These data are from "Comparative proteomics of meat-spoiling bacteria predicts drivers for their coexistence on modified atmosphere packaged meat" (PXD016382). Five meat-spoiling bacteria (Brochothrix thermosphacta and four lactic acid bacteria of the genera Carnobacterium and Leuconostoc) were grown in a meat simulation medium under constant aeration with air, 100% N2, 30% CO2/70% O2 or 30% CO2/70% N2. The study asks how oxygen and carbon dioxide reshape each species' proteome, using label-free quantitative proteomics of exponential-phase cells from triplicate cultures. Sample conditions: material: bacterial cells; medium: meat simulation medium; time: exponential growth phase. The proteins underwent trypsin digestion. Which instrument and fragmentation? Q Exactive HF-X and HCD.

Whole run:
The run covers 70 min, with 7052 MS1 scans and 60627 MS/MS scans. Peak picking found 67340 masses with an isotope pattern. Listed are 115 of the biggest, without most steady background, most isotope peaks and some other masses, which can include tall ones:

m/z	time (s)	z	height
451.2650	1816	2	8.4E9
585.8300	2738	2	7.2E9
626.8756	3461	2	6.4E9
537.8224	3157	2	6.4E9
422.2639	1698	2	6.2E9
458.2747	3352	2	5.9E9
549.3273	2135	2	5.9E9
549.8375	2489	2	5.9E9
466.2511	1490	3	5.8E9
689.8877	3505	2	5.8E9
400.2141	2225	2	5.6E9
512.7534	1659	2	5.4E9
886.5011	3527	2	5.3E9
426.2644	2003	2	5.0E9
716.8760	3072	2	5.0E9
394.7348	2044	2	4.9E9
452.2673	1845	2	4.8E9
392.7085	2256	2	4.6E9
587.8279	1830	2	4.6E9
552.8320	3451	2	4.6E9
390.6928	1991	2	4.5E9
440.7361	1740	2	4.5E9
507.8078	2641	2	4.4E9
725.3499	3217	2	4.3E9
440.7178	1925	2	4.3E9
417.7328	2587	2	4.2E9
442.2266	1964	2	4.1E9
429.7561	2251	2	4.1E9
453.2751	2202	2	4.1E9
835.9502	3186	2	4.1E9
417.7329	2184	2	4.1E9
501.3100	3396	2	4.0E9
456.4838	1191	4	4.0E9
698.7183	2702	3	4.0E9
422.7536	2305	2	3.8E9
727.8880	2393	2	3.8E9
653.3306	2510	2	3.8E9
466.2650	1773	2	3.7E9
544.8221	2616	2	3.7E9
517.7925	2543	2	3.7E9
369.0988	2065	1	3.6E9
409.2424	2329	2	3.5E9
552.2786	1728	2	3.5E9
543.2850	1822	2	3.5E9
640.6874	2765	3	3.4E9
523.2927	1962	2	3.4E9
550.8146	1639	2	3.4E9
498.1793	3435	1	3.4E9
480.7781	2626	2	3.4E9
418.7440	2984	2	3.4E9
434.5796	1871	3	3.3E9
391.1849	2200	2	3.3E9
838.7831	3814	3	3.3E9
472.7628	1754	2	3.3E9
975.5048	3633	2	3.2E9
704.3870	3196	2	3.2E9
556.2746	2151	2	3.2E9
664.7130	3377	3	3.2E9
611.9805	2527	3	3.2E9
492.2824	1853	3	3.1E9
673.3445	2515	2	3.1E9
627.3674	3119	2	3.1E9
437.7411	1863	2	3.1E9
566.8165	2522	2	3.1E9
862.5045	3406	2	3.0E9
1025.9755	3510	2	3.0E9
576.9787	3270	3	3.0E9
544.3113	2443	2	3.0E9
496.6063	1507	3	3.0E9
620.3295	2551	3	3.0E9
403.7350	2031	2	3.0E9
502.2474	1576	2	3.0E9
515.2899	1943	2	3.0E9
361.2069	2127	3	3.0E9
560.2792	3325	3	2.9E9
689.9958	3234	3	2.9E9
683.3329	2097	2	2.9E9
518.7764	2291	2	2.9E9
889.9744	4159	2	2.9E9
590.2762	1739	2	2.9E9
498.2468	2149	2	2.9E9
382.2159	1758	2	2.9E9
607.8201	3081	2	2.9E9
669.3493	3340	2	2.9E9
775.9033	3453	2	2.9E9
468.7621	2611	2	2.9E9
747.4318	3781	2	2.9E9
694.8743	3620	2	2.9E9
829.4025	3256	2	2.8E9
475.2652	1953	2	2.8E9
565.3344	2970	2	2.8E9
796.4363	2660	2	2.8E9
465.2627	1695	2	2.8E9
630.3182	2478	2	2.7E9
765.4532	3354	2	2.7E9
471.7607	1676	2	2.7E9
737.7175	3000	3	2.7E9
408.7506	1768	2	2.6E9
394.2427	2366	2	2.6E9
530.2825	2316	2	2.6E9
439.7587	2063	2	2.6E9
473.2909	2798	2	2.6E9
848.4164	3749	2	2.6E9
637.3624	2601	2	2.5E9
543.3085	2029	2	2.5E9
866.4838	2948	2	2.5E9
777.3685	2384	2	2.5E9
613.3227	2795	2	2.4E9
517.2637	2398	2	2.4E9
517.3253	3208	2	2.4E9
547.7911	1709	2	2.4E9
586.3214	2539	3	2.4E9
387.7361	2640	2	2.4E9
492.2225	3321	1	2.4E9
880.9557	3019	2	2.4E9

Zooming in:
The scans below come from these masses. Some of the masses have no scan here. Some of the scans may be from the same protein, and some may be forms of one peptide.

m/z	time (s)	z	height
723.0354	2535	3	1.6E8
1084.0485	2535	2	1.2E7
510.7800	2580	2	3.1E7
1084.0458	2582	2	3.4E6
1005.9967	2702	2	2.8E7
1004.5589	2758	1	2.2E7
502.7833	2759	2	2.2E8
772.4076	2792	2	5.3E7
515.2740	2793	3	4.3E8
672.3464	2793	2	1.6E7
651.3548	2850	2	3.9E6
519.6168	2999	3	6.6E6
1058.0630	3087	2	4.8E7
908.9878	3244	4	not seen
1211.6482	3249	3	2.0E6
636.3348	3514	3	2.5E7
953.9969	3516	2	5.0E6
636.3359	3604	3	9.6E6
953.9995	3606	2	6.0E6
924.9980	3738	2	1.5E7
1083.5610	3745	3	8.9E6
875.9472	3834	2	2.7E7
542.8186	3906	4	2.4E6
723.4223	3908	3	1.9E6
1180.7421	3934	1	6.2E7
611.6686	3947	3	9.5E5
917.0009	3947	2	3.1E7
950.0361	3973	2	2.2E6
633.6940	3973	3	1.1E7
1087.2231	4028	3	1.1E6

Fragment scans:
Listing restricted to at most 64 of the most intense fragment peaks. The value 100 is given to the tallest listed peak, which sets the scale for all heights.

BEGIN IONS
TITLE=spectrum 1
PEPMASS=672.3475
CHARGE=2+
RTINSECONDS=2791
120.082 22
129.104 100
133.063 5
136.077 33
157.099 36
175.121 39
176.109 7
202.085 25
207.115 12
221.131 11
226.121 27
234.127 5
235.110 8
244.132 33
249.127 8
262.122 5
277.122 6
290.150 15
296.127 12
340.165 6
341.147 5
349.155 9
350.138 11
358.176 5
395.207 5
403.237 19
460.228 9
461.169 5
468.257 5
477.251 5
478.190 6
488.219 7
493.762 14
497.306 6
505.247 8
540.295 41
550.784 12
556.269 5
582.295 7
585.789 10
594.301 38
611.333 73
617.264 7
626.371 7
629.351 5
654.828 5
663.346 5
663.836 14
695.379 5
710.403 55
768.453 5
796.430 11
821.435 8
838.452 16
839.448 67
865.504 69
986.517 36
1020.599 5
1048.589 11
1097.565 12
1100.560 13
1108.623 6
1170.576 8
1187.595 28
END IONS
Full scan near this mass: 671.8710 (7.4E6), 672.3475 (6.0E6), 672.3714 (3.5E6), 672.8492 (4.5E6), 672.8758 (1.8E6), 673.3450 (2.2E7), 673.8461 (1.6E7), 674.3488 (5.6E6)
Putative IDs:
* GVSNFEVAHLDR: almost certain, 99%
Labelled peaks: 129.104 a2; 611.333 y5; 839.448 y7; 710.403 y6; 540.295 y4; 175.121 y1; 594.301 y10++; 157.099 b2; 986.517 y8; 244.132 b3; 1187.595 y10; 226.121 b3-H2O; 202.085 internal-SN; 120.082 immonium F; 403.237 y3; 290.150 y2; 663.836 prec-NH3++; 493.762 y8++; 1100.560 y9; 550.784 y9++; 585.789 y10-NH3++; 349.155 internal-SNF; 505.247 b5; 821.435 y7-H2O; 249.127 internal-FE-CO; 1170.576 y10-NH3; 617.264 b6-NH3; 488.219 b5-NH3; 277.122 internal-FE; 340.165 b4-H2O; 262.122 internal-NF; 234.127 internal-NF-CO; 663.346 prec-H2O++; 341.147 b4-NH3; 358.176 b4; 477.251 a5

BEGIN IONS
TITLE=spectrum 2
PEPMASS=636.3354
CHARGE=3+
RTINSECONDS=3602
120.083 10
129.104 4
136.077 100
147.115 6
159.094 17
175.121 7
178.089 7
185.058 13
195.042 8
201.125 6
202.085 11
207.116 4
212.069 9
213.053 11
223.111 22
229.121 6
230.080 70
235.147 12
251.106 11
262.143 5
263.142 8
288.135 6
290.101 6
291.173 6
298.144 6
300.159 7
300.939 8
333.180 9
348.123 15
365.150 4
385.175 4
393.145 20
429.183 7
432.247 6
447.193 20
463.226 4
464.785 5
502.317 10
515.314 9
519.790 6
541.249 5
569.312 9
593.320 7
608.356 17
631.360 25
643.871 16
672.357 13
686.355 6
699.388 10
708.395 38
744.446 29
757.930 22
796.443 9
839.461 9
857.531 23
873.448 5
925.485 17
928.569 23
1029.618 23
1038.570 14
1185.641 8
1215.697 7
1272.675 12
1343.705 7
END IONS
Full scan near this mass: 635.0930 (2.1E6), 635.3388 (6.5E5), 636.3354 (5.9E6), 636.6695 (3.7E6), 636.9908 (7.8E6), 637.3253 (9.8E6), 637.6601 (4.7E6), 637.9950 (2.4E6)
Putative IDs:
* DNYVEAWTALIEAQKR: almost certain, 99%
Labelled peaks: 136.077 immonium Y; 230.080 b2; 708.395 y12++; 744.446 y6; 631.360 y5; 1029.618 y9; 857.531 y7; 928.569 y8; 757.930 y13++; 393.145 b3; 608.356 y10++; 159.094 immonium W; 643.871 y11++; 235.147 internal-YV-CO; 213.053 b2-NH3; 202.085 a2; 699.388 y12-H2O++; 502.317 y4; 839.461 y14++; 212.069 b2-H2O; 515.314 y9++; 263.142 internal-YV; 1215.697 y10; 300.159 internal-VEA; 175.121 y1; 201.125 internal-VE-CO; 288.135 internal-WT; 229.121 internal-VE; 464.785 y8++; 365.150 a3; 463.226 internal-YVEA
Apparently also in the isolation window: YSDSLASFIENLHVADK (3+, m/z 636.99): 147.115 y1; 251.106 b2; 262.143 y2; 333.180 y3; 432.247 y4; 569.312 y5; 796.443 y7; 925.485 y8; 1038.570 y9; 1185.641 y10; 1272.675 y11; 1343.705 y12

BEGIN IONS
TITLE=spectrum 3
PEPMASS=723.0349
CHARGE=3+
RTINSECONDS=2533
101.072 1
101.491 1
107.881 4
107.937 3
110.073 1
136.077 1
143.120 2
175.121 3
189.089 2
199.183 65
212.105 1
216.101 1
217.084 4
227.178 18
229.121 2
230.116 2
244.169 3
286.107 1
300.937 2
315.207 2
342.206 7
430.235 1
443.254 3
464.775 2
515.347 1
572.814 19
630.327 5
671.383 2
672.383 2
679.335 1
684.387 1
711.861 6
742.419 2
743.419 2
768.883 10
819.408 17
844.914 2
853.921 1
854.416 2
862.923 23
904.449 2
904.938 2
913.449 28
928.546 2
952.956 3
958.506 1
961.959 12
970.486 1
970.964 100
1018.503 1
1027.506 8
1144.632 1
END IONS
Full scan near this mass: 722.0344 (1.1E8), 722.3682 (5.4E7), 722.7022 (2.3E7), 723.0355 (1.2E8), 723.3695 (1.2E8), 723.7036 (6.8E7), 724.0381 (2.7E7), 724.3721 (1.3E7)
Putative IDs:
* LIDTSTNYDSEGAVGEAIRR: almost certain, 99%
Labelled peaks: 970.964 y18++; 199.183 a2; 913.449 y17++; 862.923 y16++; 572.814 y11++; 227.178 b2; 819.408 y15++; 961.959 y18-H2O++; 768.883 y14++; 1027.506 y19++; 342.206 b3; 711.861 y13++; 630.327 y12++; 217.084 internal-DT; 175.121 y1; 443.254 b4; 854.416 y16-NH3++; 229.121 internal-ID; 904.938 y17-NH3++; 904.449 y17-H2O++; 464.775 y9++; 189.089 internal-TS; 928.546 y9; 216.101 internal-TN; 136.077 immonium Y; 1018.503 y19-H2O++; 684.387 y6-NH3; 515.347 y4; 853.921 y16-H2O++

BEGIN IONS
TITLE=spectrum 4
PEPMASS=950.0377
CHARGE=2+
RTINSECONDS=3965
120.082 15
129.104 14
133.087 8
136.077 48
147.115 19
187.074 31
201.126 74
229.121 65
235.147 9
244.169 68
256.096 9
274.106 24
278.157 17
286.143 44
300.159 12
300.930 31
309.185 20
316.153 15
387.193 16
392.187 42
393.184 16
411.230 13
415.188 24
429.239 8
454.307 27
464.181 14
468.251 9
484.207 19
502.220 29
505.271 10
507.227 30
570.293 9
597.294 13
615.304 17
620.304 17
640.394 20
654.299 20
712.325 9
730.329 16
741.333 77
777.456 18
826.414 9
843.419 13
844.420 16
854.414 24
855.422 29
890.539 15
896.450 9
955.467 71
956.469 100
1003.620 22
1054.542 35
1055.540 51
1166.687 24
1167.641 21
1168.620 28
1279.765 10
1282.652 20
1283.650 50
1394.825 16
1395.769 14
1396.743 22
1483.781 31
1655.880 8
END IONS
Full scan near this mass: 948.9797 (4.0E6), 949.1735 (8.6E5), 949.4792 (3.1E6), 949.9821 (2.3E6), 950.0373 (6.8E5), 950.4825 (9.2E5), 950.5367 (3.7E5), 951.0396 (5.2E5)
Putative IDs:
* LDYLDLYLIHWPLPK: almost certain, 99%
Labelled peaks: 201.126 a2; 244.169 y2; 229.121 b2; 136.077 immonium Y; 392.187 b3; 454.307 y4; 1166.687 y9; 1003.620 y8; 640.394 y5; 147.115 y1; 777.456 y6; 620.304 b5; 890.539 y7; 129.104 y1-H2O; 1279.765 y10; 505.271 b4; 896.450 b7
Apparently also in the isolation window: DLGESLDLVTISFNDMK (2+, m/z 948.98): 278.157 y2; 286.143 b3; 393.184 y3; 415.188 b4; 502.220 b5; 507.227 y4; 615.304 b6; 654.299 y5; 741.333 y6; 843.419 b8; 854.414 y7; 955.467 y8; 1054.542 y9; 1282.652 y11

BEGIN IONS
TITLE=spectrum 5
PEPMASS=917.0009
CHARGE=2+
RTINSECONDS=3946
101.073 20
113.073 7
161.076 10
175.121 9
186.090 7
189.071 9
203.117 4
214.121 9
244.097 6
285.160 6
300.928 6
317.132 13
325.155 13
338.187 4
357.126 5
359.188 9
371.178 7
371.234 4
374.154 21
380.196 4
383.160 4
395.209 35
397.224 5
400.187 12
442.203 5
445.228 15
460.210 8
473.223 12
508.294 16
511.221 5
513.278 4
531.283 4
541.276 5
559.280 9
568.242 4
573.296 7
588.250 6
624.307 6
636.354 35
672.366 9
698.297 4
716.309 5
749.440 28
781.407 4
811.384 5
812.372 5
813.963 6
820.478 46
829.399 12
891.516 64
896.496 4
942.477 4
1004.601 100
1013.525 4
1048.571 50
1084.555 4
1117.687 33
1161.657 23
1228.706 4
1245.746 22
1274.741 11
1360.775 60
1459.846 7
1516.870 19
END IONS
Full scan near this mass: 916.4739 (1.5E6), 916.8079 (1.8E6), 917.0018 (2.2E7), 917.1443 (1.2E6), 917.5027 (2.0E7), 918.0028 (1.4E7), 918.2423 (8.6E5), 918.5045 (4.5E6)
Putative IDs:
* GMQGVDQILAAIQIGYR: almost certain, 99%
Labelled peaks: 1004.601 y9; 891.516 y8; 1360.775 y12; 820.478 y7; 636.354 y5; 395.209 y3; 1117.687 y10; 749.440 y6; 1245.746 y11; 374.154 b4; 101.073 immonium Q; 1516.870 y14; 508.294 y4; 445.228 a5; 317.132 b3; 473.223 b5; 400.187 internal-QGVD; 829.399 b8; 161.076 a2; 189.071 b2; 175.121 y1; 1459.846 y13; 186.090 internal-QG; 285.160 internal-QGV; 244.097 internal-DQ; 588.250 b6; 813.963 y15-H2O++; 716.309 b7; 812.372 b8-NH3; 811.384 b8-H2O; 357.126 b4-NH3; 698.297 b7-H2O; 1013.525 b10; 338.187 y2; 1084.555 b11; 942.477 b9

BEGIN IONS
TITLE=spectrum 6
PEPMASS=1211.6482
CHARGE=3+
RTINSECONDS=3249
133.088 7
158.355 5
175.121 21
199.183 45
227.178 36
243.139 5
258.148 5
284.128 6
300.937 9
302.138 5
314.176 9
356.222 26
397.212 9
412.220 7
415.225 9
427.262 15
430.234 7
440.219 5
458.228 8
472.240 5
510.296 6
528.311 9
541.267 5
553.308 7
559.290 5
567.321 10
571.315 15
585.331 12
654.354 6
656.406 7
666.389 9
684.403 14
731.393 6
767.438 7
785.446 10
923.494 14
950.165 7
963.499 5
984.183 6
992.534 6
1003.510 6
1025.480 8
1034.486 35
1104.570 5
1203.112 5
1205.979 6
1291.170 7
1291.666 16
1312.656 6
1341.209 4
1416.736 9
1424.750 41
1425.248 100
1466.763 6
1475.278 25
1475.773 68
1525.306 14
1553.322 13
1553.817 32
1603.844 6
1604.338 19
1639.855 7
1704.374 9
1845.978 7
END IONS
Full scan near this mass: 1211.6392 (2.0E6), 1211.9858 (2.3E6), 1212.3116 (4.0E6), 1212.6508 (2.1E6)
Putative IDs:
* IIEATGVTPAVNQNEIHPYWIQNSLLQANKDR: highly likely, 90%
Labelled peaks: 1425.248 y24++ isotope; 1475.773 y25++ isotope; 199.183 a2; 1424.750 y24++; 227.178 b2; 1553.817 y27++ isotope; 356.222 b3; 1475.278 y25++; 175.121 y1; 1604.338 y28++ isotope; 1291.666 y21++ isotope; 427.262 b4; 571.315 y10-NH3++; 684.403 b7; 923.494 y15++; 1553.322 y27++; 585.331 b6; 785.446 b8; 567.321 b6-H2O; 528.311 b5; 314.176 internal-IEA; 666.389 b7-H2O; 415.225 internal-IEAT; 767.438 b8-H2O; 1291.170 y21++; 656.406 a7; 1845.978 y15; 284.128 internal-EAT-H2O; 1603.844 y28++; 731.393 y6; 510.296 b5-H2O; 1205.979 prec-NH3+++; 1466.763 y25-NH3++; 302.138 internal-EAT; 258.148 internal-TGV; 243.139 internal-IE; 1104.570 y18-NH3++

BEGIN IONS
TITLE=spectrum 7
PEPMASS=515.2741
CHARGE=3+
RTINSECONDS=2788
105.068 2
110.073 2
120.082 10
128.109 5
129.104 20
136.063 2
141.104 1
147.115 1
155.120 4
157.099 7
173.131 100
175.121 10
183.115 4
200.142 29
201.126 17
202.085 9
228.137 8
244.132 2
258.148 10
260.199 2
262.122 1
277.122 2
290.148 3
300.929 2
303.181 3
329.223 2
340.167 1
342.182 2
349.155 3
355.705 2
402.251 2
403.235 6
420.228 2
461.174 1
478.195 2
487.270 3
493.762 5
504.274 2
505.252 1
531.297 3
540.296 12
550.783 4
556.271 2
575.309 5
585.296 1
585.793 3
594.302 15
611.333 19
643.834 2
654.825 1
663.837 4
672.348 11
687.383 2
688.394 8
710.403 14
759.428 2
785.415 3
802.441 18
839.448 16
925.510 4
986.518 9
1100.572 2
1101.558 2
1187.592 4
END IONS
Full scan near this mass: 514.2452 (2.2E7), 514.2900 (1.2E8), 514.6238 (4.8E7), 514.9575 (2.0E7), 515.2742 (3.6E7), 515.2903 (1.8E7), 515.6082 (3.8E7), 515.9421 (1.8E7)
Compared with scan 1, the neutral mass is about 200.12 Da heavier. The two peak together, so the shorter may have broken off the longer in the ion source. Recurring here: scan 1's y6, y7, y8, y8++, y9, y9++, y10 and y10++.
Putative IDs:
* SIGVSNFEVAHLDR: almost certain, 99%
Labelled peaks: 173.131 a2; 129.104 internal-GV-CO; 611.333 y5; 201.126 b2; 839.448 y7; 594.302 y10++; 710.403 y6; 540.296 y4; 672.348 y12++; 120.082 immonium F; 175.121 y1; 258.148 b3; 986.518 y8; 202.085 internal-SN; 157.099 internal-GV; 403.235 y3; 493.762 y8++; 1187.592 y10; 550.783 y9++; 183.115 b2-H2O; 663.837 y12-NH3++; 290.148 y2; 585.793 y10-NH3++; 349.155 internal-SNF; 1100.572 y9; 244.132 internal-GVS; 277.122 internal-FE; 110.073 immonium H; 355.705 y6++; 420.228 y7++; 643.834 y11++; 262.122 internal-NF; 585.296 y10-H2O++

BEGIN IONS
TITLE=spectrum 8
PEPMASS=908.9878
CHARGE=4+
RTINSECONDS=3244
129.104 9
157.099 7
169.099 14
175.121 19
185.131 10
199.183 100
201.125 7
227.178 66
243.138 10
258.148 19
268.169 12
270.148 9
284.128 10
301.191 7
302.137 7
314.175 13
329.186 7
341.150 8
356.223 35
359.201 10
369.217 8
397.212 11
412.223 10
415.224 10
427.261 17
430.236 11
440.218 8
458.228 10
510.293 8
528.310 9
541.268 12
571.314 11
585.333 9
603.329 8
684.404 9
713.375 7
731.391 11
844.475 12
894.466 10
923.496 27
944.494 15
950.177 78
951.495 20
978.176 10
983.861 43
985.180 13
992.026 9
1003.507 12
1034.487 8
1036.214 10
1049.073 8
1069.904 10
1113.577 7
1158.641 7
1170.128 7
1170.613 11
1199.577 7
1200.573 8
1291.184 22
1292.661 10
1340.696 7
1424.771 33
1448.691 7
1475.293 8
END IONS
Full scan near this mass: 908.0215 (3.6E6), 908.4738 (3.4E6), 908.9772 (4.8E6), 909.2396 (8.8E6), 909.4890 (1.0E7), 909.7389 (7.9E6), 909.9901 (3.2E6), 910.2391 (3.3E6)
Same neutral mass as scan 6, at another charge and at about the same time. Shared peaks include that scan's b3, b4, b5, b6, b7, y1, y6 and y15++.
Putative IDs:
* IIEATGVTPAVNQNEIHPYWIQNSLLQANKDR: highly likely, 90%
Labelled peaks: 199.183 a2; 227.178 b2; 356.223 b3; 923.496 y15++; 175.121 y1; 258.148 internal-TGV; 427.261 b4; 314.175 internal-IEA; 268.169 internal-PAV; 844.475 y7; 571.314 y10-NH3++; 731.391 y6; 415.224 internal-IEAT; 284.128 internal-EAT-H2O; 585.333 b6; 992.026 y16++; 684.404 b7; 528.310 b5; 270.148 internal-TPA; 369.217 internal-VTPA; 603.329 y5; 302.137 internal-EAT; 329.186 internal-ATGV; 713.375 y6-H2O; 1340.696 y22++; 1158.641 y10

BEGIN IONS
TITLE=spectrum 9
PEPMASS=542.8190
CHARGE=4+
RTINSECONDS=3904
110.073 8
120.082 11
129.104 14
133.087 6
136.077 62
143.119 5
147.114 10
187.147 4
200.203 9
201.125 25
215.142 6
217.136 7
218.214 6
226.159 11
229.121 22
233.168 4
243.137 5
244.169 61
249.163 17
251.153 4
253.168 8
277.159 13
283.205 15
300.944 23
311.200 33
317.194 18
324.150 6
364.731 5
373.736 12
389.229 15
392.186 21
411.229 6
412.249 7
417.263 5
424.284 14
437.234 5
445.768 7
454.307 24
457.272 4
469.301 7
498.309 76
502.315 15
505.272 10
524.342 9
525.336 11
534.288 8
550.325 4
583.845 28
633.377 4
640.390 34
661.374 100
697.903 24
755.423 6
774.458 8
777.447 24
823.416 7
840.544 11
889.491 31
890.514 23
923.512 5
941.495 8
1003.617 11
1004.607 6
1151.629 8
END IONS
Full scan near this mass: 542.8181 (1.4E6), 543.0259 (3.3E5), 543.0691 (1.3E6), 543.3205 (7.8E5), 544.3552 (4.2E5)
Against scan 4, this peptide measures about 269.19 Da heavier. Shared peaks include scan 4's y1, y2, y4, y5, y6 and y8. Shifted by that mass: scan 4's b2 to 498.309 (b4 here), b3 to 661.374 (b5 here), b4 to 774.458 (b6 here), b5 to 889.491 (b7 here).
Putative IDs:
* LRLDYLDLYLIHWPLPK: almost certain, 99%
Labelled peaks: 661.374 b5; 498.309 b4; 136.077 immonium Y; 244.169 y2; 640.390 y5; 889.491 b7; 583.845 y9++; 201.125 internal-LD-CO; 697.903 y11++; 454.307 y4; 777.447 y6; 229.121 internal-LD; 392.186 internal-LDY; 249.163 internal-YL-CO; 389.229 y6++; 502.315 y8++; 129.104 y1-H2O; 277.159 internal-YL; 1003.617 y8; 226.159 y2-H2O; 147.114 y1; 505.272 internal-LDYL; 110.073 immonium H; 774.458 b6; 534.288 internal-IHWP; 253.168 b2-NH3; 445.768 y7++; 324.150 internal-HW; 437.234 internal-IHW; 633.377 a5; 251.153 internal-IH

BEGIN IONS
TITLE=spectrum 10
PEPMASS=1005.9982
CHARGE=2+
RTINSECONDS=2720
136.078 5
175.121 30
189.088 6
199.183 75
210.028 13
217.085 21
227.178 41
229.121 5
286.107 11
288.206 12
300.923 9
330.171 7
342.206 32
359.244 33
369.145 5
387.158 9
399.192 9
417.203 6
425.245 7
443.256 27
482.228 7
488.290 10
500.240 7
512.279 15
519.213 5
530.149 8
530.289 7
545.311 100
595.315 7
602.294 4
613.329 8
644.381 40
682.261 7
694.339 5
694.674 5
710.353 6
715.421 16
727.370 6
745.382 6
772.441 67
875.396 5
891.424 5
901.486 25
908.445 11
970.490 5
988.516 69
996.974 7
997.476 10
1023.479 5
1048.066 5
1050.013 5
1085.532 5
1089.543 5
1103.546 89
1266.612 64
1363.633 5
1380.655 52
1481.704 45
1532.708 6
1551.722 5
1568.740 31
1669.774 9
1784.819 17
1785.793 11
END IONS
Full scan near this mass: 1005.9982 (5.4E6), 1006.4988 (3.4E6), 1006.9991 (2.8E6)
Relative to scan 3, this peptide measures about 156.10 Da lighter. Shared peaks include scan 3's b2, b3, b4 and y1. Moved by the same mass: scan 3's y4 to 359.244 (y3 here), y9 to 772.441 (y8 here).
Putative IDs:
* LIDTSTNYDSEGAVGEAIR: almost certain, 99%
Labelled peaks: 545.311 y5; 1103.546 y11; 199.183 a2; 988.516 y10; 772.441 y8; 1266.612 y12; 1380.655 y13; 1481.704 y14; 227.178 b2; 644.381 y6; 359.244 y3; 342.206 b3; 1568.740 y15; 175.121 y1; 443.256 b4; 901.486 y9; 217.085 internal-DT; 1784.819 y17; 715.421 y7; 512.279 b5-H2O; 288.206 y2; 908.445 b8; 488.290 y4; 997.476 prec-NH3++; 1669.774 y16; 613.329 b6-H2O; 330.171 internal-IDT; 530.289 b5; 425.245 b4-H2O; 189.088 internal-TS; 727.370 b7-H2O; 745.382 b7; 417.203 internal-IDTS; 1023.479 b9; 891.424 b8-NH3; 136.078 immonium Y; 1085.532 y11-H2O; 229.121 internal-ID; 1363.633 y13-NH3; 1551.722 y15-NH3

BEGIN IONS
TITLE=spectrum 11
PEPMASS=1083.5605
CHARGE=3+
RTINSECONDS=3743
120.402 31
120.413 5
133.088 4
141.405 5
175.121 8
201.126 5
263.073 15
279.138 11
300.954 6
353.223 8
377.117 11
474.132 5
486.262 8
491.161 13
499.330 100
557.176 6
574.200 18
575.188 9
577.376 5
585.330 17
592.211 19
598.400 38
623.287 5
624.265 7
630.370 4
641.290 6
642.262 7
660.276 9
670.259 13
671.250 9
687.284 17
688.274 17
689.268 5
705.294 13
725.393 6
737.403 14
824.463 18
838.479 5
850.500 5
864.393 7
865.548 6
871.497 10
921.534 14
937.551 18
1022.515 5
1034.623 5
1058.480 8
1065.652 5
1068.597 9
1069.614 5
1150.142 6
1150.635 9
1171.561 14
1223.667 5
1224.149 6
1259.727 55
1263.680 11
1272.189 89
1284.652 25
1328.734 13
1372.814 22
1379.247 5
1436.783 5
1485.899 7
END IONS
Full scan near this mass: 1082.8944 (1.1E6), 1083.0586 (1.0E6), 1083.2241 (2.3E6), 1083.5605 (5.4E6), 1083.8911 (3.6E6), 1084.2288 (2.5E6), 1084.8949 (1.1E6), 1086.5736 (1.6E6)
Putative IDs:
* M(+15.99)DNNTLPFYNLNDGHILPQIALGTYQIR with an M+1 precursor: highly likely, 90%
Labelled peaks: 1272.189 y22++; 1259.727 y11; 1284.652 b23++; 1372.814 y12; 592.211 b5; 574.200 b5-H2O; 688.274 b6-NH3; 687.284 b6-H2O; 263.073 b2; 921.534 y8; 737.403 y6; 705.294 b6; 491.161 b4; 1328.734 y23++; 1263.680 y22-NH3++; 377.117 b3; 575.188 b5-NH3; 1068.597 y19++; 175.121 y1; 1485.899 y13; 1223.667 y21++; 1379.247 y24++; 474.132 b4-NH3; 630.370 y11++

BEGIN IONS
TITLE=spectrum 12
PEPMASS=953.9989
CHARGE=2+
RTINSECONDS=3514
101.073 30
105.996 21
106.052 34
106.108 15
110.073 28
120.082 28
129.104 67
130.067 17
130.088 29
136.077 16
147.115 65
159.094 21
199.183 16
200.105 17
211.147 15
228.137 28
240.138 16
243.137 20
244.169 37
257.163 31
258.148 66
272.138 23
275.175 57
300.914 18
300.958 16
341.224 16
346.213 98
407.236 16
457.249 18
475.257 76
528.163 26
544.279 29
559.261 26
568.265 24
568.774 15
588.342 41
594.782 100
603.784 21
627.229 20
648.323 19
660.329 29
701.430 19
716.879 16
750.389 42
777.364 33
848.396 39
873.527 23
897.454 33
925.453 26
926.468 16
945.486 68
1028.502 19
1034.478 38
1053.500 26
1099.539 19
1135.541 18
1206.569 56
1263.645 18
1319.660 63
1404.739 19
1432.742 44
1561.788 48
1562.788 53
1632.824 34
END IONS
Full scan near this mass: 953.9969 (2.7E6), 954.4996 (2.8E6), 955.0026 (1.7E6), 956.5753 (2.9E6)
Putative IDs:
* RDNYVEAWTALIEAQK: almost certain, 99%
Labelled peaks: 594.782 b10-H2O++; 346.213 y3; 475.257 y4; 945.486 prec-NH3++; 129.104 y1-H2O; 258.148 y2-NH3; 147.115 y1; 1319.660 b11; 275.175 y2; 1206.569 b10; 1562.788 b13 isotope; 1561.788 b13; 1432.742 b12; 588.342 y5; 848.396 b7; 1034.478 b8; 1632.824 b14; 777.364 b6; 257.163 y2-H2O; 101.073 immonium Q; 660.329 b11++; 130.088 y1-NH3; 559.261 b9-H2O++; 568.265 b9++; 272.138 b2; 873.527 y8; 603.784 b10++; 159.094 immonium W; 243.137 internal-IE; 701.430 y6; 1404.739 a12; 648.323 b5; 1135.541 b9; 457.249 y4-H2O; 200.105 internal-AQ; 136.077 immonium Y; 716.879 b12++

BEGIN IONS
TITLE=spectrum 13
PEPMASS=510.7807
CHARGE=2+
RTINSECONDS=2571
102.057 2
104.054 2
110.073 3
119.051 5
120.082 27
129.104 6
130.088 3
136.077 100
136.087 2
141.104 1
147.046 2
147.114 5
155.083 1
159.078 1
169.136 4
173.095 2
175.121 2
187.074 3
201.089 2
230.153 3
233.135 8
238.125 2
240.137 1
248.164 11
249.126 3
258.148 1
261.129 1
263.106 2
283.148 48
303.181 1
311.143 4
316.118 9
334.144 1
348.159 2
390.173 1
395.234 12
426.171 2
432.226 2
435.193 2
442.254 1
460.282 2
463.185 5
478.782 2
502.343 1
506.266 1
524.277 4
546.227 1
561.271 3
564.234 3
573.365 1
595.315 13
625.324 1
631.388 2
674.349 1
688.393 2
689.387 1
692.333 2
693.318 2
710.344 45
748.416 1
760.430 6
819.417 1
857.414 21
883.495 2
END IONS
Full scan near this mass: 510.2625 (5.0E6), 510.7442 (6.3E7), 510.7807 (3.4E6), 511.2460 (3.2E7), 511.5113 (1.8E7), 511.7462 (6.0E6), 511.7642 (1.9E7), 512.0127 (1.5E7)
Putative IDs:
* M(+15.99)IEETLLR: highly likely, 90%
Labelled peaks: 233.135 a2; 760.430 y6; 631.388 y5; 478.782 prec-CH4SO++; 102.057 immonium E; 104.054 immonium M; 175.121 y1; 261.129 b2; 390.173 b3; 502.343 y4
Apparently also in the isolation window: YFDAEFTK (2+, m/z 510.74): 147.114 y1; 248.164 y2; 311.143 b2; 395.234 y3; 426.171 b3; 524.277 y4; 595.315 y5; 710.344 y6; 857.414 y7

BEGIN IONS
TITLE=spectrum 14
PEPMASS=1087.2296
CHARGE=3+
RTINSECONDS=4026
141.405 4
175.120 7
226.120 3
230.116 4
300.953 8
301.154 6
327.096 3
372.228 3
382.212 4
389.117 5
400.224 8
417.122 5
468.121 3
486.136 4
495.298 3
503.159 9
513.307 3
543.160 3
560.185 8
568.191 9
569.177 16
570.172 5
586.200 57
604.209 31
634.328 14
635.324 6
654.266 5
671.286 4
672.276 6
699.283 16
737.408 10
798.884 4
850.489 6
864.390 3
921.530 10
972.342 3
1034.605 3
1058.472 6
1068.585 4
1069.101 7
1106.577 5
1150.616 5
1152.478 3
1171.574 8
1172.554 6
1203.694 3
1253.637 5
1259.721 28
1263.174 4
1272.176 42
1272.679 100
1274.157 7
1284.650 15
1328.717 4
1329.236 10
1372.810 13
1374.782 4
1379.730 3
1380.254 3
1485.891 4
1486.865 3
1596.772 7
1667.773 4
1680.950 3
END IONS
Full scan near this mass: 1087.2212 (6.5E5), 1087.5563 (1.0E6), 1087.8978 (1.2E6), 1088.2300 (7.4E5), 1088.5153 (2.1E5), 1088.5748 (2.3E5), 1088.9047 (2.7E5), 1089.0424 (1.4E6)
Putative IDs:
* (+27.99)-MDNNTLPFYNLNDGHILPQIALGTYQIR: about even, 40%
Labelled peaks: 1272.679 y22++ isotope; 586.200 b5-H2O; 1272.176 y22++; 604.209 b5; 1259.721 y11; 699.283 b6-H2O; 1372.810 y12; 921.530 y8; 737.408 y6; 503.159 b4; 175.120 y1; 850.489 y7; 635.324 internal-PFYNL; 1253.637 b22-NH3++; 389.117 b3; 1328.717 y23++; 1263.174 y22-H2O++; 486.136 b4-NH3; 1068.585 y19++; 1485.891 y13; 226.120 internal-PQ; 1034.605 y9

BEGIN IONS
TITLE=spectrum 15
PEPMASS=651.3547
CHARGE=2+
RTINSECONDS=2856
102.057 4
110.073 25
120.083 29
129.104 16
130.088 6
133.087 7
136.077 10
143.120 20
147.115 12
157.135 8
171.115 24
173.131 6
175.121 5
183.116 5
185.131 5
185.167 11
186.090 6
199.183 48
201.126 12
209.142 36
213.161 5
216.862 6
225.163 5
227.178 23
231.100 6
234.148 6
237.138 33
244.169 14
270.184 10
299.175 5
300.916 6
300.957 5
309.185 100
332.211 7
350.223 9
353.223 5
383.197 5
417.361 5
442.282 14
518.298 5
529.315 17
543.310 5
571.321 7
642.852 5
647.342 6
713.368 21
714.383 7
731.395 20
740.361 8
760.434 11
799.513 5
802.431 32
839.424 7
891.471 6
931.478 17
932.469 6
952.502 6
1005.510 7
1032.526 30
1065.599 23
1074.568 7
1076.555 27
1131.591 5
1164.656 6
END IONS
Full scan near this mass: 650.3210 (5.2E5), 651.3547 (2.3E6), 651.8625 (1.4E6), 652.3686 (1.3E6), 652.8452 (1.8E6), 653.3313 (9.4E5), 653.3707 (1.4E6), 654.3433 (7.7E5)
Putative IDs:
* GIVTESWSPLGR: almost certain, 99%
Labelled peaks: 802.431 y7; 1032.526 y9; 171.115 b2; 143.120 a2; 529.315 y5; 931.478 y8; 442.282 y4; 270.184 b3; 1131.591 y10; 175.121 y1; 353.223 b4-H2O; 102.057 immonium E
Apparently also in the isolation window: HVLIVYDDLSK (2+, m/z 651.36): 147.115 y1; 234.148 y2; 237.138 b2; 350.223 b3; 740.361 y6; 839.424 y7; 1065.599 y9

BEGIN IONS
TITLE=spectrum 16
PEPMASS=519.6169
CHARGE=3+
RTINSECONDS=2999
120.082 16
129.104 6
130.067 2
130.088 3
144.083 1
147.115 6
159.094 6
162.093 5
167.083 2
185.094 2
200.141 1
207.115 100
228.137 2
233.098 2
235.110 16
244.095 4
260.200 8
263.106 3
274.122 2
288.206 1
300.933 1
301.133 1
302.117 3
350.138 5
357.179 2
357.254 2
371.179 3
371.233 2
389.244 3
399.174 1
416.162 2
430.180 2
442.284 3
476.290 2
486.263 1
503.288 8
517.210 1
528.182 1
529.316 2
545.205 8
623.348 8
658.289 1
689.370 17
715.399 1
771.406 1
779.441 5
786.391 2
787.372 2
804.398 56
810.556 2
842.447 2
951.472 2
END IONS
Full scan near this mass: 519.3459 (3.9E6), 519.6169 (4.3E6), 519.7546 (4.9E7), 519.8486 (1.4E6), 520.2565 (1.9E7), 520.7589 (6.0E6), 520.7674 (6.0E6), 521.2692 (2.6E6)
Putative IDs:
* DRGIVTEAWSPLGR: highly likely, 90%
Labelled peaks: 159.094 immonium W; 442.284 y4; 529.316 y5; 842.447 b8; 715.399 y6; 771.406 b7
Apparently also in the isolation window: SFDWNELK (2+, m/z 519.75): 147.115 y1; 235.110 b2; 260.200 y2; 350.138 b3; 389.244 y3; 503.288 y4; 689.370 y5; 804.398 y6; 951.472 y7

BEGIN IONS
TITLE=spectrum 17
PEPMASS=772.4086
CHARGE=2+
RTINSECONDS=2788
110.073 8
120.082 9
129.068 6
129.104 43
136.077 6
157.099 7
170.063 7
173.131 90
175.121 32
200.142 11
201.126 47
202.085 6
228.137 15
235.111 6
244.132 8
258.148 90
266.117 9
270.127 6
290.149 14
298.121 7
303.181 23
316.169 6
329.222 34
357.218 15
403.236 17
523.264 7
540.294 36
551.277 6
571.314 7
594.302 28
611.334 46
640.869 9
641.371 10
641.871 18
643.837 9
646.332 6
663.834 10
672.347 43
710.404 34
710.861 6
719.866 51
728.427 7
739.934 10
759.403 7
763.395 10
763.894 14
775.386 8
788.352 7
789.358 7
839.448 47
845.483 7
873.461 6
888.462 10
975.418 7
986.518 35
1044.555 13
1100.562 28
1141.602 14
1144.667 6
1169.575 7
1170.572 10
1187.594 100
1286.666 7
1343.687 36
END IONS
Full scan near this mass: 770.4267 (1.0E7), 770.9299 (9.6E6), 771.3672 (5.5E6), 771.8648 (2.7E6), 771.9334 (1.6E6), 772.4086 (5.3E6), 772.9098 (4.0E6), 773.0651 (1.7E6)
Same neutral mass as scan 7, at another charge and at about the same time. The peaks in common include scan 7's y6, y7, y8, y9, y10, y10++, y11++ and y12++.
Putative IDs:
* SIGVSNFEVAHLDR: almost certain, 99%
Labelled peaks: 1187.594 y10; 258.148 b3; 173.131 a2; 839.448 y7; 201.126 b2; 611.334 y5; 129.104 internal-GV-CO; 672.347 y12++; 1343.687 y12; 540.294 y4; 986.518 y8; 710.404 y6; 329.222 a4; 175.121 y1; 1100.562 y9; 594.302 y10++; 403.236 y3; 357.218 b4; 290.149 y2; 763.894 prec-NH3++; 663.834 y12-NH3++; 763.395 prec-H2O++; 1170.572 y10-NH3; 643.837 y11++; 120.082 immonium F; 244.132 internal-GVS; 110.073 immonium H; 157.099 internal-GV; 523.264 y4-NH3; 1286.666 y11; 1169.575 y10-H2O; 202.085 internal-SN

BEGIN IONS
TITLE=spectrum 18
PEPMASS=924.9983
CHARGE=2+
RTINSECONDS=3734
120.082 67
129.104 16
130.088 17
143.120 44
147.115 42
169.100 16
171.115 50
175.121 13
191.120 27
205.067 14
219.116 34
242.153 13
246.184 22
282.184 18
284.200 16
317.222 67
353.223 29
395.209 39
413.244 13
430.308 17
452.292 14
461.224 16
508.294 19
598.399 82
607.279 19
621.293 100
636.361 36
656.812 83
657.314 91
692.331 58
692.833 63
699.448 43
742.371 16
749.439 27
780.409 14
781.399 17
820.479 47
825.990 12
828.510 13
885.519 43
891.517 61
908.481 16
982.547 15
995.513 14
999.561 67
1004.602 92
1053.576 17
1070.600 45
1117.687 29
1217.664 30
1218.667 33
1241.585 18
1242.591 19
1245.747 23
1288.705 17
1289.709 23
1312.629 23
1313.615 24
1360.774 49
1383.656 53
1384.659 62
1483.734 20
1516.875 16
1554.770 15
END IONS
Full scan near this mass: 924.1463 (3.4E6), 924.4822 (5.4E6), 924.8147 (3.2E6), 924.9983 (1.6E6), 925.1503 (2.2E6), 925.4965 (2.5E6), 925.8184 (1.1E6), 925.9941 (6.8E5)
Against scan 5, the neutral mass is about 15.99 Da heavier. The peaks in common include that scan's y6, y7, y8, y9, y10, y11, y12 and y14. Shifted by that mass: scan 5's b2 to 205.067.
Putative IDs:
* GM(+15.99)QGVDQILAAIQIGYR: almost certain, 99%
Labelled peaks: 1004.602 y9; 891.517 y8; 1360.774 y12; 820.479 y7; 395.209 y3; 636.361 y5; 1117.687 y10; 749.439 y6; 1245.747 y11; 508.294 y4; 781.399 b8-CH4SO; 1516.875 y14; 205.067 b2; 175.121 y1

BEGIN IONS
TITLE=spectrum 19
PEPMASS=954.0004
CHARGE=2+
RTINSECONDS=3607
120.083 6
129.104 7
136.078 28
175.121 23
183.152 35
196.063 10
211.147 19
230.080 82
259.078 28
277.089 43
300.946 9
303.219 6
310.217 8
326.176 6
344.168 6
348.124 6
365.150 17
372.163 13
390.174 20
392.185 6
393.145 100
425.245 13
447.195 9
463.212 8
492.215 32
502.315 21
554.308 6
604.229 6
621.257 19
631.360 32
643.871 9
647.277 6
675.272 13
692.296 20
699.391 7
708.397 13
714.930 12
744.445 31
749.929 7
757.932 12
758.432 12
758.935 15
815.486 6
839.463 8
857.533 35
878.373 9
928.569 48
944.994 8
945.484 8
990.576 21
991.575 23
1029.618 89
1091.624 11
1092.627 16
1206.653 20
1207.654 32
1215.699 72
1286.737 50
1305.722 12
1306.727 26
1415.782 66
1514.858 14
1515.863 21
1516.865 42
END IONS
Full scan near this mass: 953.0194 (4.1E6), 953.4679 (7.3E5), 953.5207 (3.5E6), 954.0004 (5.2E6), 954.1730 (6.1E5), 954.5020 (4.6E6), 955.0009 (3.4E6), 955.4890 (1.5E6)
Same neutral mass as scan 2, at another charge and at about the same time. Recurring here: scan 2's y7, y8, y9, y10, y11++, y12++, y13++ and y14++.
Putative IDs:
* DNYVEAWTALIEAQKR: almost certain, 99%
Labelled peaks: 393.145 b3; 1029.618 y9; 230.080 b2; 1215.699 y10; 1415.782 y12; 1286.737 y11; 928.569 y8; 857.533 y7; 492.215 b4; 631.360 y5; 744.445 y6; 136.078 immonium Y; 175.121 y1; 502.315 y4; 692.296 b6; 621.257 b5; 365.150 a3; 758.935 y13++ 2nd isotope; 1514.858 y13; 675.272 b6-NH3; 708.397 y12++; 758.432 y13++ isotope; 757.932 y13++; 643.871 y11++; 878.373 b7; 839.463 y14++; 944.994 prec-H2O++; 945.484 prec-NH3++; 699.391 y12-H2O++; 604.229 b5-NH3; 392.185 internal-YVE; 303.219 y2
Apparently also in the isolation window: EM(+15.99)LPIVDTPTIEYIVR (2+, m/z 953.02): 277.089 b2; 390.174 b3; 990.576 y8; 1091.624 y9; 1206.653 y10; 1305.722 y11; 1515.863 y13

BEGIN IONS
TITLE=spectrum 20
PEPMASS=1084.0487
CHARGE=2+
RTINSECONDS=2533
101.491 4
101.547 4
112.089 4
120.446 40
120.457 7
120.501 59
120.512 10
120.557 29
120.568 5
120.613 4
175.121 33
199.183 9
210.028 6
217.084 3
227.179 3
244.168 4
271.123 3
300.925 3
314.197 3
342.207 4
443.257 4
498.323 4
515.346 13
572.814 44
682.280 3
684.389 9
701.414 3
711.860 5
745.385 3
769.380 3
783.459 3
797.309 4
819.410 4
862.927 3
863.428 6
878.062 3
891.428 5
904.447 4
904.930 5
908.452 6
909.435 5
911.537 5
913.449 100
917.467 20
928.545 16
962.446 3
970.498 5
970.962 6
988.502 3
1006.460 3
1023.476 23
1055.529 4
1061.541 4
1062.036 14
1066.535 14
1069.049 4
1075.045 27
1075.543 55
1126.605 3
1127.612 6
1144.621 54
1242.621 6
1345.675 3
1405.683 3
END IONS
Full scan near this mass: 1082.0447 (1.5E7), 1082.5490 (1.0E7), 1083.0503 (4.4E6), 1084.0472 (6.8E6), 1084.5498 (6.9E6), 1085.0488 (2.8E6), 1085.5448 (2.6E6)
The same neutral mass as scan 3, in a different charge state and at about the same time. The peaks in common include scan 3's y4, y9, y11++, y13++, y15++, y16++, y17++ and y18++.
Putative IDs:
* LIDTSTNYDSEGAVGEAIRR: almost certain, 99%
Labelled peaks: 913.449 y17++; 1075.543 prec-NH3++; 1144.621 y11; 572.814 y11++; 175.121 y1; 1075.045 prec-H2O++; 1023.476 b9; 928.545 y9; 515.346 y4; 684.389 y6-NH3; 199.183 a2; 908.452 b8; 863.428 y16++ isotope; 970.962 y18++; 1242.621 y12-NH3; 904.930 y17-NH3++; 891.428 b8-NH3; 711.860 y13++; 443.257 b4; 112.089 immonium R-NH3; 342.207 b3; 498.323 y4-NH3; 904.447 y17-H2O++; 819.410 y15++; 1405.683 y13-NH3; 745.385 b7; 862.927 y16++; 314.197 y2-NH3; 227.179 b2; 962.446 y18-NH3++; 783.459 y7-NH3; 1126.605 y11-H2O; 701.414 y6; 217.084 internal-DT

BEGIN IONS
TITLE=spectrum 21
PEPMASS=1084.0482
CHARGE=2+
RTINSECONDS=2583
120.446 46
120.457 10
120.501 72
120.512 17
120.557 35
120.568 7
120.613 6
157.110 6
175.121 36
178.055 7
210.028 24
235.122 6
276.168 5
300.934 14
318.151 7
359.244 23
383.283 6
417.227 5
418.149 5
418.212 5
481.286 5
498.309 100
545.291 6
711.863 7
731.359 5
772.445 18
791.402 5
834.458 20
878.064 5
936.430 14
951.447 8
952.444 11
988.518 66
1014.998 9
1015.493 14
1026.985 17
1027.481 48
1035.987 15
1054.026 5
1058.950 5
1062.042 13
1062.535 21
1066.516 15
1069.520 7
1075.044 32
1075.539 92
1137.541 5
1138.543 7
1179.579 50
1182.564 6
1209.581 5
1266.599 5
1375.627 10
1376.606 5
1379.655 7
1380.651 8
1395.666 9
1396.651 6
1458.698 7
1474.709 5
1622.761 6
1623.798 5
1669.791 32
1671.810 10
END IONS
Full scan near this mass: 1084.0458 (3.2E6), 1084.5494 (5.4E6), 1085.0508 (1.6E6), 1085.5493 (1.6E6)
Against scan 10, the neutral mass is about 156.10 Da heavier. The peaks in common include scan 10's y1, y3, y8, y10, y13 and y16. Moved by the same mass: that scan's b2 to 383.283 (b3 here), b3 to 498.309 (b4 here), b9 to 1179.579 (b10 here).
Putative IDs:
* RLIDTSTNYDSEGAVGEAIR: highly likely, 90%
Labelled peaks: 498.309 b4; 1075.539 prec-NH3++; 988.518 y10; 1179.579 b10; 175.121 y1; 1075.044 prec-H2O++; 1669.791 y16; 359.244 y3; 772.445 y8; 1395.666 b12; 1380.651 y13; 157.110 y1-H2O; 1622.761 b15; 383.283 b3; 1266.599 b11; 481.286 b4-NH3

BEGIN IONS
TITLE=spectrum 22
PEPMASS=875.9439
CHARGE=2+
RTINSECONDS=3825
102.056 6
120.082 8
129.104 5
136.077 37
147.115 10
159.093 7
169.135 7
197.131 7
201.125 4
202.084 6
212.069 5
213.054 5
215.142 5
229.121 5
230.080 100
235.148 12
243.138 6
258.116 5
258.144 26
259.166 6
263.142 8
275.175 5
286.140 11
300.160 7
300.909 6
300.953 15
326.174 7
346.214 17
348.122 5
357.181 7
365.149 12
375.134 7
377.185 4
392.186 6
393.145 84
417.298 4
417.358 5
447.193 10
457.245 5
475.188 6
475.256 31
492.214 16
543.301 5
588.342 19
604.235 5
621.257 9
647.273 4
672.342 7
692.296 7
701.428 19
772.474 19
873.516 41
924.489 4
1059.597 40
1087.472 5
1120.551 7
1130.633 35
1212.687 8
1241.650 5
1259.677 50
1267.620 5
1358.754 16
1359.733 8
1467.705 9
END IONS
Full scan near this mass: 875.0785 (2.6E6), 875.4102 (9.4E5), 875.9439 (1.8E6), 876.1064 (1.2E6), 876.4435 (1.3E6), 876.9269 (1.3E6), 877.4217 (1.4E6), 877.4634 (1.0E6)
Compared with scan 12, this peptide measures about 156.11 Da lighter. The peaks in common include scan 12's y1, y2, y3, y4, y5, y6 and y8. Shifted by that mass: that scan's b5 to 492.214 (b4 here), b6 to 621.257 (b5 here), b7 to 692.296 (b6 here).
Putative IDs:
* DNYVEAWTALIEAQK: almost certain, 99%
Labelled peaks: 230.080 b2; 393.145 b3; 1259.677 y11; 873.516 y8; 1059.597 y9; 136.077 immonium Y; 1130.633 y10; 475.256 y4; 588.342 y5; 701.428 y6; 346.214 y3; 1358.754 y12; 492.214 b4; 365.149 a3; 235.148 internal-YV-CO; 147.115 y1; 621.257 b5; 263.142 internal-YV; 159.093 immonium W; 692.296 b6; 300.160 internal-VEA; 375.134 b3-H2O; 475.188 b4-NH3; 243.138 internal-IE; 102.056 immonium E; 392.186 internal-YVE; 202.084 a2; 129.104 y1-H2O; 215.142 internal-IE-CO; 457.245 y4-H2O; 229.121 internal-VE; 213.054 b2-NH3; 275.175 y2; 604.235 b5-NH3; 212.069 b2-H2O; 377.185 internal-NYV; 201.125 internal-VE-CO

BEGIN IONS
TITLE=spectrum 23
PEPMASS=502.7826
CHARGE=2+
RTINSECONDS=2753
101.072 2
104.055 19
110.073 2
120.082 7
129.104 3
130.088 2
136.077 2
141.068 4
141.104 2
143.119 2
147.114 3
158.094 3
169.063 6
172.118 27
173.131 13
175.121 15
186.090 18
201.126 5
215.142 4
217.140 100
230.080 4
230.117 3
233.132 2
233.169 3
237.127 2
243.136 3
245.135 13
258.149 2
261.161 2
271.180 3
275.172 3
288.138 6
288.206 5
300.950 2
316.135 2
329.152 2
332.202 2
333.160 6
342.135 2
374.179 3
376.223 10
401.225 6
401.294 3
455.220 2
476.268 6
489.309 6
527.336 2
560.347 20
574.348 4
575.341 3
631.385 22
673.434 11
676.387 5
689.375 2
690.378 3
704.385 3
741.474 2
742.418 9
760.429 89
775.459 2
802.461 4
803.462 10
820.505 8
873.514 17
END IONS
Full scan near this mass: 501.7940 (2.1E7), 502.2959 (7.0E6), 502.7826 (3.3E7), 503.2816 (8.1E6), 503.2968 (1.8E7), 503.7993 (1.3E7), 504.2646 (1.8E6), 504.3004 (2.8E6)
Compared with scan 13, the neutral mass is about 16.00 Da lighter. Shared peaks include that scan's y1, y5 and y6. Moved by the same mass: that scan's b2 to 245.135, b3 to 374.179.
Putative IDs:
* MIEETLLR: almost certain, 99%
Labelled peaks: 217.140 a2; 760.429 y6; 631.385 y5; 104.055 immonium M; 873.514 y7; 175.121 y1; 245.135 b2; 742.418 y6-H2O; 288.206 y2; 215.142 internal-TL; 243.136 internal-IE; 401.294 y3; 271.180 y2-NH3; 158.094 y1-NH3; 374.179 b3
Apparently also in the isolation window: ANFLAITQK (2+, m/z 503.30): 147.114 y1; 186.090 b2; 275.172 y2; 333.160 b3; 376.223 y3; 489.309 y4; 560.347 y5; 673.434 y6; 820.505 y7

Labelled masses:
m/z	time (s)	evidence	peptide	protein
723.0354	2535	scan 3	LIDTSTNYDSEGAVGEAIRR	Aldo/keto reductase (A0AB35FZS0)
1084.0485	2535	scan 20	LIDTSTNYDSEGAVGEAIRR	Aldo/keto reductase (A0AB35FZS0)
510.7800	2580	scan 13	M(+15.99)IEETLLR	Aldo/keto reductase (A0AB35FZS0)
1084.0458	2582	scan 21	RLIDTSTNYDSEGAVGEAIR	Aldo/keto reductase (A0AB35FZS0)
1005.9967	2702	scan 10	LIDTSTNYDSEGAVGEAIR	Aldo/keto reductase (A0AB35FZS0)
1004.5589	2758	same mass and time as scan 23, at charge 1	MIEETLLR	Aldo/keto reductase (A0AB35FZS0)
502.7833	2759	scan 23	MIEETLLR	Aldo/keto reductase (A0AB35FZS0)
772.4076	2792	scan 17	SIGVSNFEVAHLDR	Aldo/keto reductase (A0AB35FZS0)
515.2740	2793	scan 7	SIGVSNFEVAHLDR	Aldo/keto reductase (A0AB35FZS0)
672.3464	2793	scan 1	GVSNFEVAHLDR	Aldo/keto reductase (A0AB35FZS0)
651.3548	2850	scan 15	GIVTESWSPLGR	a variant or close relative of Aldo/keto reductase (A0AB35FZS0)
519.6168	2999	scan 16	DRGIVTEAWSPLGR	Aldo/keto reductase (A0AB35FZS0)
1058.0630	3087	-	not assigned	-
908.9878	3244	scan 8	IIEATGVTPAVNQNEIHPYWIQNSLLQANKDR	Aldo/keto reductase (A0AB35FZS0)
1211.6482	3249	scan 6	IIEATGVTPAVNQNEIHPYWIQNSLLQANKDR	Aldo/keto reductase (A0AB35FZS0)
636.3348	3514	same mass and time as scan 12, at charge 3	RDNYVEAWTALIEAQK	Aldo/keto reductase (A0AB35FZS0)
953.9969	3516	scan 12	RDNYVEAWTALIEAQK	Aldo/keto reductase (A0AB35FZS0)
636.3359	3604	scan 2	DNYVEAWTALIEAQKR	Aldo/keto reductase (A0AB35FZS0)
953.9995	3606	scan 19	DNYVEAWTALIEAQKR	Aldo/keto reductase (A0AB35FZS0)
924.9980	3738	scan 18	GM(+15.99)QGVDQILAAIQIGYR	Aldo/keto reductase (A0AB35FZS0)
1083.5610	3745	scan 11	M(+15.99)DNNTLPFYNLNDGHILPQIALGTYQIR with an M+1 precursor	Aldo/keto reductase (A0AB35FZS0)
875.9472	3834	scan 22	DNYVEAWTALIEAQK	Aldo/keto reductase (A0AB35FZS0)
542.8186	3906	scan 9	LRLDYLDLYLIHWPLPK	Aldo/keto reductase (A0AB35FZS0)
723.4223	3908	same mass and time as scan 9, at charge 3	LRLDYLDLYLIHWPLPK	Aldo/keto reductase (A0AB35FZS0)
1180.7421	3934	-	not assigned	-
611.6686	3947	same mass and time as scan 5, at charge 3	GMQGVDQILAAIQIGYR	Aldo/keto reductase (A0AB35FZS0)
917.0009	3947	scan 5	GMQGVDQILAAIQIGYR	Aldo/keto reductase (A0AB35FZS0)
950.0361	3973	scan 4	LDYLDLYLIHWPLPK	Aldo/keto reductase (A0AB35FZS0)
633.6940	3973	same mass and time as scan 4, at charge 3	LDYLDLYLIHWPLPK	Aldo/keto reductase (A0AB35FZS0)
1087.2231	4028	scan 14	(+27.99)-MDNNTLPFYNLNDGHILPQIALGTYQIR (only a guess)	Aldo/keto reductase (A0AB35FZS0), if the peptide is right

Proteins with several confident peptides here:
- Scans 1, 2, 3, 4, 5, 6, 7, 8, 9, 10, 11, 12, 13, 15, 16, 17, 18, 19, 20, 21, 22 and 23: 16 peptides of Aldo/keto reductase (KII88_06155, A0AB35FZS0) or of its close relatives. Scan 14 may belong here too.